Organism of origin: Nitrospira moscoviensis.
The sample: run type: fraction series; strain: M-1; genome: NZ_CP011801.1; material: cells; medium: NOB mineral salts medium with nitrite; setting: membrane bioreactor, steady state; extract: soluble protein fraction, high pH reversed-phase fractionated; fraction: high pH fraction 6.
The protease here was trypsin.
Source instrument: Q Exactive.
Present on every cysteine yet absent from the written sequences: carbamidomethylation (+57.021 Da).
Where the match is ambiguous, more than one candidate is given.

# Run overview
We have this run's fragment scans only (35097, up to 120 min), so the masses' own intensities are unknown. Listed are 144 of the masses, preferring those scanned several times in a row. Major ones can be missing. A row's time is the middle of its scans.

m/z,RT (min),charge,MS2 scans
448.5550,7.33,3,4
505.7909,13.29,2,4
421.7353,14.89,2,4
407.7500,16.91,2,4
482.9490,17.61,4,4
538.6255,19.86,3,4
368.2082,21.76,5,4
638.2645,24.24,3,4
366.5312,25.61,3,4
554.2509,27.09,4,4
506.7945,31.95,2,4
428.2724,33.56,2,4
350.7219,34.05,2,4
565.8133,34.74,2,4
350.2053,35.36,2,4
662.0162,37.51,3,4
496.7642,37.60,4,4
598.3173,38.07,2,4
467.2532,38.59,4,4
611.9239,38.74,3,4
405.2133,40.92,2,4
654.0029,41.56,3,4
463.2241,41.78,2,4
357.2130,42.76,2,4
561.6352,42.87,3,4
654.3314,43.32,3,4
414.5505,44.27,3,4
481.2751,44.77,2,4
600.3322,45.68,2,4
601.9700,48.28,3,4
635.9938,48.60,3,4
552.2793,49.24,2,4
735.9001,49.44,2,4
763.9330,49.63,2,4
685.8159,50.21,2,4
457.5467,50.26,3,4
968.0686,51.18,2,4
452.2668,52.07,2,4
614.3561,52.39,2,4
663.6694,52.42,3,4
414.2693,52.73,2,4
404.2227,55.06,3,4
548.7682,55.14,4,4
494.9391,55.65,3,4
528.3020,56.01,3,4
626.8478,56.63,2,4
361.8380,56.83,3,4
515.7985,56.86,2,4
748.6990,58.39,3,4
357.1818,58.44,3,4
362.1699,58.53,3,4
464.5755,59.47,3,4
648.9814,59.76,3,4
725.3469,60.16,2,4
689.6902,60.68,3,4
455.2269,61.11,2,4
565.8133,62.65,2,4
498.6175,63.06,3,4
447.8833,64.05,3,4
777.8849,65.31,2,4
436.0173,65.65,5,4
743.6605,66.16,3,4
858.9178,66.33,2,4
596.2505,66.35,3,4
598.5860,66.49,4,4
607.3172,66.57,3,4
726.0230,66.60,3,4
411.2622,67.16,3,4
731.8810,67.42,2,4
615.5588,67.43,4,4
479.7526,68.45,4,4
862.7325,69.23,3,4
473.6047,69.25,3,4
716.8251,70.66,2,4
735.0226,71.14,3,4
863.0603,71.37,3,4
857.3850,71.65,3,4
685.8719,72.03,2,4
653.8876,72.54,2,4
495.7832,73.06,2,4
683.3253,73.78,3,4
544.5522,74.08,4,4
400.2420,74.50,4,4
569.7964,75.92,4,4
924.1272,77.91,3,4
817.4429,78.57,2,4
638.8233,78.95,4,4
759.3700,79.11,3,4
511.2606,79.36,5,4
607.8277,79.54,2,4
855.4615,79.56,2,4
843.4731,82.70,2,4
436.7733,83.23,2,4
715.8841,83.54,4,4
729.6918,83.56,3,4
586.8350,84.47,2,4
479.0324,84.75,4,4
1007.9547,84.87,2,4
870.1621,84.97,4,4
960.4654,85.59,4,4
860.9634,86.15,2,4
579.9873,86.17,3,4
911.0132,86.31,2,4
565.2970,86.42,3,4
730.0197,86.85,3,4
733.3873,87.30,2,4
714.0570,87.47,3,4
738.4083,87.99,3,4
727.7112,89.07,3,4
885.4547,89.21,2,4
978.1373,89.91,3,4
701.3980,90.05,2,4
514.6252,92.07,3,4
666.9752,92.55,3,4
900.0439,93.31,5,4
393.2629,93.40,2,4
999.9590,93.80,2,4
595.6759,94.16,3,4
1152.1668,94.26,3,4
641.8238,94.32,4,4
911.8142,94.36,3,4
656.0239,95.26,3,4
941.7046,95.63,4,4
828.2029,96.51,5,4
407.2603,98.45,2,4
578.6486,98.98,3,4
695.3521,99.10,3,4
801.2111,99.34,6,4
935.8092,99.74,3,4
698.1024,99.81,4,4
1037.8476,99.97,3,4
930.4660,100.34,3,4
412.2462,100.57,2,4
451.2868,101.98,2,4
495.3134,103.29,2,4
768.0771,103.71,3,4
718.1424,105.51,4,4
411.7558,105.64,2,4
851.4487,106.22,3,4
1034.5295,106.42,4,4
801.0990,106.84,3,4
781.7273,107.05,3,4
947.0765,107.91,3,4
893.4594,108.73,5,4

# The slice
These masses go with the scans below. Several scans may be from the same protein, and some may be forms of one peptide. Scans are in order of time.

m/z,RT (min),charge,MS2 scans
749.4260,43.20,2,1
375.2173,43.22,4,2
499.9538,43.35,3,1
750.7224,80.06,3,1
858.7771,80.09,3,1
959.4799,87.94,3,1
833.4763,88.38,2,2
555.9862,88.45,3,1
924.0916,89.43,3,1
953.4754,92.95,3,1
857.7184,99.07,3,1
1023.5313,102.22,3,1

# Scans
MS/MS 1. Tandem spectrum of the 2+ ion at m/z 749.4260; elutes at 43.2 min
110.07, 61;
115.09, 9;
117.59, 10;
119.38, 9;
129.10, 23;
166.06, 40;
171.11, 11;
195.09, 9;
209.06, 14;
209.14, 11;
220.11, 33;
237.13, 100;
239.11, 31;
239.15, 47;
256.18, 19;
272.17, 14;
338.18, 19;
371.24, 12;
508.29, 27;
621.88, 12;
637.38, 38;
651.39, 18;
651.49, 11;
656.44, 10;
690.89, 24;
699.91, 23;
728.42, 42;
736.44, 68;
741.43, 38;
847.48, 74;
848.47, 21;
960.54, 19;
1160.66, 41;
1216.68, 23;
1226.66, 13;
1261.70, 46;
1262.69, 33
Annotation: y2 +PR at 272.17, y3 +V at 371.24, y4 +H at 508.29, y7 +PLE at 847.48, y8 +L at 960.54, y10 +SL at 1160.66, y11 +T at 1261.70, y12^2+ +H at 699.91, b2 +VH at 237.13, b3 +T at 338.18, b6 +SLL at 651.39, b11 at 1226.66, y12-18^2+ at 690.89, a2 at 209.14, internal HT at 239.11, H immonium at 110.07
Interpretation: VHTSLLPLEHVPR [99%]

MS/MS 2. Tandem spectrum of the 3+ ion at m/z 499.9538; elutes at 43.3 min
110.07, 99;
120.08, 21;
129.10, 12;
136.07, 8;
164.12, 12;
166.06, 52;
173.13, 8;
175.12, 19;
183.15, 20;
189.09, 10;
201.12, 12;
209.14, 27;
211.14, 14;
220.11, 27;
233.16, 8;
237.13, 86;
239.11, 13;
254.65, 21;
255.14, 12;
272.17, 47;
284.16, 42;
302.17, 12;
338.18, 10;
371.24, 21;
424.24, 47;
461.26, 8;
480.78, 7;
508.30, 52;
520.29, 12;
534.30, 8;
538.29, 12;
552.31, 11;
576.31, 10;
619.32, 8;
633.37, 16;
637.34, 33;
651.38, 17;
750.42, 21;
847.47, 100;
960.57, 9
The same neutral mass as scan 1, at another charge and at about the same time. The peaks in common include that scan's b2, b3, b6, y2, y3, y4 and y7.
Annotation: y1 +R at 175.12, y2 +P at 272.17, y3 +V at 371.24, y4 +H at 508.30, y4^2+ at 254.65, y5 +E at 637.34, y6 +L at 750.42, y7 +P at 847.47, y7^2+ at 424.24, y8 +L at 960.57, y8^2+ at 480.78, b2 +VH at 237.13, b3 +T at 338.18, b5 +SL at 538.29, b6 +L at 651.38, y2-17 at 255.14, y5-18 at 619.32, b5-18 at 520.29, b6-18 at 633.37, a2 at 209.14, internal SL-28 at 173.13, internal LP-28 at 183.15, internal TS at 189.09, internal SL at 201.12, internal LP at 211.14, internal HT at 239.11, internal TSL-18 at 284.16, internal TSL at 302.17, internal PLEHV at 576.31, H immonium at 110.07
Interpretation: VHTSLLPLEHVPR [99%]

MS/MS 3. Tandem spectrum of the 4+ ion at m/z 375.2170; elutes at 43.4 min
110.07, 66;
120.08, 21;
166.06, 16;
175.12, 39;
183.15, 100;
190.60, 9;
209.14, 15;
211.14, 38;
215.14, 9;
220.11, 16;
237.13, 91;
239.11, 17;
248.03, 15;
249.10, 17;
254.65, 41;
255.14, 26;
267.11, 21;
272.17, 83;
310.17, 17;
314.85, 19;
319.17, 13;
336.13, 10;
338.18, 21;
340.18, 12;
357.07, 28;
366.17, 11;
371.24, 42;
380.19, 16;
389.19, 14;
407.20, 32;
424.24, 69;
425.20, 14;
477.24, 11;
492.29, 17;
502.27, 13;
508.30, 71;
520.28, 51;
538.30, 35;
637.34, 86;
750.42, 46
Same neutral mass as scan 2, at another charge and at about the same time. The peaks in common include scan 2's y1, y2, y3, y4, y4^2+, y5, y6 and y7^2+.
Annotation: y1 +R at 175.12, y2 +P at 272.17, y3 +V at 371.24, y4 +H at 508.30, y4^2+ at 254.65, y5 +E at 637.34, y5^2+ at 319.17, y6 +L at 750.42, y7^2+ +P at 424.24, b2 +VH at 237.13, b3 +T at 338.18, b5 +SL at 538.30, y2-17 at 255.14, y5-18^2+ at 310.17, b4-18 at 407.20, b5-18 at 520.28, a2 at 209.14, internal LP-28 at 183.15, internal LP at 211.14, internal HT at 239.11, internal EH-18 at 249.10, internal EH at 267.11, internal PLE at 340.18, internal EHV at 366.17, internal LEH at 380.19, internal PLEH at 477.24, H immonium at 110.07
Interpretation: VHTSLLPLEHVPR [99%]

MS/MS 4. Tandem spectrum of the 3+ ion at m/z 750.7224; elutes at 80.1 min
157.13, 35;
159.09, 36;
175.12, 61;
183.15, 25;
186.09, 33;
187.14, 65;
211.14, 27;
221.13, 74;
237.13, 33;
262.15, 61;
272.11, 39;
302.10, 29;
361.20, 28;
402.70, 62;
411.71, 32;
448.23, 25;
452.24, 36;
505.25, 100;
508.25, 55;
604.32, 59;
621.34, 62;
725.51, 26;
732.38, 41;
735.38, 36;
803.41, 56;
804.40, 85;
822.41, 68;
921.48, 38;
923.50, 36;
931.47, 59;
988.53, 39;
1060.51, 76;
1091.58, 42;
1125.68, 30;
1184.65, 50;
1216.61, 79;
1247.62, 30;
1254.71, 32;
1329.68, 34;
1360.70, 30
Annotation: y1 +R at 175.12, y2 +W at 361.20, y3 +S at 448.23, y4 +G at 505.25, y5 +V at 604.32, y6 +Q at 732.38, y7 +A at 803.41, y8 +Q at 931.47, y9 +E at 1060.51, y11 +GV at 1216.61, y12 +L at 1329.68, b2 +HV at 237.13, b5 +AEA at 508.25, b6 +L at 621.34, b7 +N at 735.38, b8 +S at 822.41, b8^2+ at 411.71, b9 +V at 921.48, b11 +LG at 1091.58, b8-18 at 804.40, b8-18^2+ at 402.70, b9-18^2+ at 452.24, W immonium at 159.09
Interpretation: HVAEALNSVLGVEQAQVGSWR [99%]

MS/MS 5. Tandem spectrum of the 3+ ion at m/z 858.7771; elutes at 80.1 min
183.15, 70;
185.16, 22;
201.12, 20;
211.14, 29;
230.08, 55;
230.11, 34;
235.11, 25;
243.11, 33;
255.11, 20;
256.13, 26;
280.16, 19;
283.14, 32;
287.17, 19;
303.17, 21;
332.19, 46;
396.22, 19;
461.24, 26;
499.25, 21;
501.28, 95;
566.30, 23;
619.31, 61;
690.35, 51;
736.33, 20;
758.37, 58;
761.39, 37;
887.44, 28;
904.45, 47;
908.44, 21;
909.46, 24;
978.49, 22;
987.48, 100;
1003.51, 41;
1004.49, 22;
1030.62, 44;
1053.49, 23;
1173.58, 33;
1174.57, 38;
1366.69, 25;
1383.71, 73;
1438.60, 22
Annotation: y5 at 501.28, y7 +QE at 758.37, y9 +TQ at 987.48, y11 +SV at 1173.58, y13 +PL at 1383.71, b3 +ALF at 332.19, b5 +YA at 566.30, y13-17 at 1366.69, internal AAS at 230.11, internal ASP at 256.13, y11 isotope at 1174.57
Interpretation: ALFYAASPAVAEPLSVTQQEPAASR [90%]

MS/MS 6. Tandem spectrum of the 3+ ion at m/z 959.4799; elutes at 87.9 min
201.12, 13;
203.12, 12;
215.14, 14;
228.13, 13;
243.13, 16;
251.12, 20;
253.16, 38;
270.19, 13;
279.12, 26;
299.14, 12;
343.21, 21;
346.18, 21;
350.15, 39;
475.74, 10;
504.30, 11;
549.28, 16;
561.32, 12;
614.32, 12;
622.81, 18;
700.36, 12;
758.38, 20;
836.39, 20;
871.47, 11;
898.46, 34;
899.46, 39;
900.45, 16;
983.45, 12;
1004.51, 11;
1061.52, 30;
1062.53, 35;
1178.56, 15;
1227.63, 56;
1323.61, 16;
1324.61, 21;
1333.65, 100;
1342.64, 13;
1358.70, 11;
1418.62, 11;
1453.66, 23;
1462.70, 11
Annotation: y3 +APR at 343.21, y7 at 758.38, y8 +I at 871.47, y12 at 1227.63, y12^2+ at 614.32, y13 +D at 1342.64, y20-18^2+ at 1004.51, b3-18 at 346.18, b10-64 at 899.46
Interpretation: YSLLM[Oxidation]AGPGGIDLEVDPSTAIGKDDAPR via the M+2 peak [55%]

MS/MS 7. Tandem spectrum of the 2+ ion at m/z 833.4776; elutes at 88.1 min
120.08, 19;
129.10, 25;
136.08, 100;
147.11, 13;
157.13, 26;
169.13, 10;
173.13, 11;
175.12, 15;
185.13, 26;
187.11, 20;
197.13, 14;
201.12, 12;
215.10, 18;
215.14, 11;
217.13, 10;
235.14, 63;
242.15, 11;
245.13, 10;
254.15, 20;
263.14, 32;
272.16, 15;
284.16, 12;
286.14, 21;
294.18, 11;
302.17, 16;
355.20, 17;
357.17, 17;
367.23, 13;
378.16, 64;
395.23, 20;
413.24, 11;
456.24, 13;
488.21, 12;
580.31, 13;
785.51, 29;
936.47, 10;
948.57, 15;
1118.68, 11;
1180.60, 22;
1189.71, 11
Annotation: y1 +K at 147.11, y7 at 785.51, y8 +Y at 948.57, y10 +AV at 1118.68, y11 +A at 1189.71, b2 +YV at 263.14, b3 +D at 378.16, y1-18 at 129.10, b2-18 at 245.13, a2 at 235.14, internal VD-28 at 187.11, internal TI-18 at 197.13, internal VD at 215.10, internal TI at 215.14, internal VAA at 242.15, internal DVA at 286.14, internal DVAA at 357.17, internal PTIT at 413.24, Y immonium at 136.08
Interpretation: YVDVAAVYPTITILK [90%]
Apparently also in the isolation window: ALSLTPFAGDITFNAK/2 at m/z 833.44, with b2 at 185.13, b3 at 272.16, y5 at 580.31, y9 at 936.47, y11 at 1180.60

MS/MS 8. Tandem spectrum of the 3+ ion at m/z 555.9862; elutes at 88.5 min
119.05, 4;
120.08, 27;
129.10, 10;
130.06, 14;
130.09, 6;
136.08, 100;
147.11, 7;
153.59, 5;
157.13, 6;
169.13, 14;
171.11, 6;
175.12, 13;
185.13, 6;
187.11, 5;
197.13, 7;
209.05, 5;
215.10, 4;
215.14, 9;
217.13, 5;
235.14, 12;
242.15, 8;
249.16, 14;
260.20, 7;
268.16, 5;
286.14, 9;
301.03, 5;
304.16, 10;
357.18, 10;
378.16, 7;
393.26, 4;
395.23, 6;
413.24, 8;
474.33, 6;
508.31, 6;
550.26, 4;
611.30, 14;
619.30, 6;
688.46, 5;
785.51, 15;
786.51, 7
The same neutral mass as scan 7, at another charge and at about the same time. The peaks in common include scan 7's b3, y1 and y7.
Annotation: y1 +K at 147.11, y2 +L at 260.20, y4 +TI at 474.33, y6 +TI at 688.46, y7 +P at 785.51, y7^2+ at 393.26, b3 +YVD at 378.16, b6 +VAA at 619.30, y1-18 at 129.10, y1-17 at 130.09, a2 at 235.14, internal VA at 171.11, internal VD-28 at 187.11, internal TI-18 at 197.13, internal VD at 215.10, internal TI at 215.14, internal VAA at 242.15, internal DVA at 286.14, internal DVAA at 357.18, internal PTIT at 413.24, Y immonium at 136.08
Interpretation: YVDVAAVYPTITILK [99%]

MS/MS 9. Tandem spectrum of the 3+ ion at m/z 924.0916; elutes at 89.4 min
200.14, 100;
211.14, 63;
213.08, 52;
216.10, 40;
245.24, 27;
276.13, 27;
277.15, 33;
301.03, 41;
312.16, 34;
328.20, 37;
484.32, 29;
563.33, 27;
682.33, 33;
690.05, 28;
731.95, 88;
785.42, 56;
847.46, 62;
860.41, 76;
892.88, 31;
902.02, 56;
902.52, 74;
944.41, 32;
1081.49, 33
Annotation: y5 at 682.33, y7 +FD at 944.41, y8 +H at 1081.49, b2 +AK at 200.14, b3 +Q at 328.20
Interpretation: AKQFTDLGYAYSETLHFDDWYAK via the M+1 peak [55%] / AKQ[Deamidated]FTDLGYAYSETLHFDDWYAK [5%]
Deamidation and a 13C precursor both add about 1 Da.

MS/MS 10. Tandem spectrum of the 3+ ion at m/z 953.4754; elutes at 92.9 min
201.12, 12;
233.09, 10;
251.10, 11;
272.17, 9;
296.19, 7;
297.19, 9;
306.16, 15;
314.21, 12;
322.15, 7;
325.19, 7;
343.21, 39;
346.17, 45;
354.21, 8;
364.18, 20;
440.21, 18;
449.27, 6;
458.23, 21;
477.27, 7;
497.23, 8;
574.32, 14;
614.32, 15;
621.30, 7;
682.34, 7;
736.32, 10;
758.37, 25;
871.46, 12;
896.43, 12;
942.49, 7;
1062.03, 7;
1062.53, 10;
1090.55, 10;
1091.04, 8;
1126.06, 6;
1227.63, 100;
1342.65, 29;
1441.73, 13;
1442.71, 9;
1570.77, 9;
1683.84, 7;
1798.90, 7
Annotation: y2 +PR at 272.17, y3 +A at 343.21, y4 +D at 458.23, y7 +GKD at 758.37, y8 +I at 871.46, y9 +A at 942.49, y12 +PST at 1227.63, y12^2+ at 614.32, y13 +D at 1342.65, y14 +V at 1441.73, y15 +E at 1570.77, y16 +L at 1683.84, y21^2+ at 1062.03, y22^2+ +G at 1090.55, y23^2+ +A at 1126.06, b2 +YS at 251.10, b3 +L at 364.18, b4 +L at 477.27, b2-18 at 233.09, b3-18 at 346.17, a4 at 449.27, internal SL at 201.12, internal SLL-18 at 296.19, internal SLL at 314.21, internal PGGI at 325.19, internal PGGID at 440.21, y21^2+ isotope at 1062.53
Interpretation: YSLLMAGPGGIDLEVDPSTAIGKDDAPR [99%]

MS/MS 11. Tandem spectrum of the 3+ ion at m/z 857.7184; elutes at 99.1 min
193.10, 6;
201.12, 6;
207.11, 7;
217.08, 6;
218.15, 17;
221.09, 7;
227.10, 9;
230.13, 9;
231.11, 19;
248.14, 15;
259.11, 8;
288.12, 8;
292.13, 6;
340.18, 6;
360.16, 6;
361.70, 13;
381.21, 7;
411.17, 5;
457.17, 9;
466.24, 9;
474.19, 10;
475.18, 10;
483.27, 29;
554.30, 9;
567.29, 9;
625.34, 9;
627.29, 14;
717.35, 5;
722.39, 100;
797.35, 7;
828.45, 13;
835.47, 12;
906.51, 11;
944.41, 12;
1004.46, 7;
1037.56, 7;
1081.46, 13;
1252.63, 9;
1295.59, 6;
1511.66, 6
Annotation: y2 +AK at 218.15, y3 +Y at 381.21, y4 +W at 567.29, y6 +DD at 797.35, y7 +F at 944.41, y8 +H at 1081.46, y10 +TL at 1295.59, y12 +SE at 1511.66, y2-17 at 201.12, b2-17 at 259.11, b3-17 at 360.16, b4-18 at 474.19, b4-17 at 475.18, a2 at 248.14, internal GYA at 292.13
Interpretation: QFTDLGYAYSETLHFDDWYAK via the M+1 peak [90%]

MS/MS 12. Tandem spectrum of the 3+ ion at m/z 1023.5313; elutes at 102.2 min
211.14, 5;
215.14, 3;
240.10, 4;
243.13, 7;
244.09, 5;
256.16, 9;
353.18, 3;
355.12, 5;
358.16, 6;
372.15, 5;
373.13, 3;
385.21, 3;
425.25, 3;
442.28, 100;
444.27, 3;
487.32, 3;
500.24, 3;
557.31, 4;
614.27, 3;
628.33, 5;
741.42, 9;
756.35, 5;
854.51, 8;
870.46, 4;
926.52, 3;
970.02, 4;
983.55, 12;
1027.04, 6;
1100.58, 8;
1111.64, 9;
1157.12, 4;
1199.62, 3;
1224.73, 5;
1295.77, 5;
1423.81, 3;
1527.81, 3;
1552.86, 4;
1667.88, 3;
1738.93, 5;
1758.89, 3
Annotation: y4 at 442.28, y6 +AD at 628.33, y7 +L at 741.42, y8 +L at 854.51, y9 +E at 983.55, y10 +K at 1111.64, y11 +L at 1224.73, y12 +A at 1295.77, y13 +Q at 1423.81, y14 +E at 1552.86, y15 +D at 1667.88, y16 +A at 1738.93, y18^2+ +SL at 970.02, y19^2+ +N at 1027.04, y20^2+ +F at 1100.58, y21^2+ +L at 1157.12, b3 +AAL at 256.16, b4 +E at 385.21, b5 +D at 500.24, b7 +QQ at 756.35, y4-17 at 425.25, internal LE-28 at 215.14, internal LE at 243.13, internal DQ at 244.09, internal EDQ-18 at 355.12, internal LED at 358.16, internal DQQ at 372.15, internal EDQ at 373.13
Interpretation: AALEDQQLFNSLADEQALKELLADPAVR [99%]

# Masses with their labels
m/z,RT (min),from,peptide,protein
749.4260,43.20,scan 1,VHTSLLPLEHVPR,merA
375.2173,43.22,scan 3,VHTSLLPLEHVPR,merA
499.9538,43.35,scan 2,VHTSLLPLEHVPR,merA
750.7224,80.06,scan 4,HVAEALNSVLGVEQAQVGSWR,merA
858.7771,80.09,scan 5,ALFYAASPAVAEPLSVTQQEPAASR,Uncharacterized protein (A0A0K2G9F8)
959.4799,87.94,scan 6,YSLLM[Oxidation]AGPGGIDLEVDPSTAIGKDDAPR via the M+2 peak (uncertain),"Uncharacterized protein (A0A0K2G9F8), if the peptide is right"
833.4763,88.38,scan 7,YVDVAAVYPTITILK,merA
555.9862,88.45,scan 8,YVDVAAVYPTITILK,merA
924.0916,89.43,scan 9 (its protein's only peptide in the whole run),AKQFTDLGYAYSETLHFDDWYAK via the M+1 peak (uncertain),"2-oxoadipate dioxygenase/decarboxylase (A0A0K2GIL1), if the peptide is right (rests on one peptide)"
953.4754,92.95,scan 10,YSLLMAGPGGIDLEVDPSTAIGKDDAPR,Uncharacterized protein (A0A0K2G9F8)
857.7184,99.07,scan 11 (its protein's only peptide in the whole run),QFTDLGYAYSETLHFDDWYAK via the M+1 peak,2-oxoadipate dioxygenase/decarboxylase (A0A0K2GIL1) (rests on one peptide)
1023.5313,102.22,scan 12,AALEDQQLFNSLADEQALKELLADPAVR,Uncharacterized protein (A0A0K2G9F8)

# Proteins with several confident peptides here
- Scans 1, 2, 3, 4, 7 and 8: 3 peptides of Mercuric reductase (merA, A0A0K2GIB4). These scans cover residues 22-42, 186-200 and 457-469 of its 554 residues.
- Scans 5, 10 and 12: 3 peptides of Uncharacterized protein (NITMOv2_1058, A0A0K2G9F8). These scans cover residues 29-56, 256-280 and 328-355 of its 479 residues. Scan 6 may belong here too.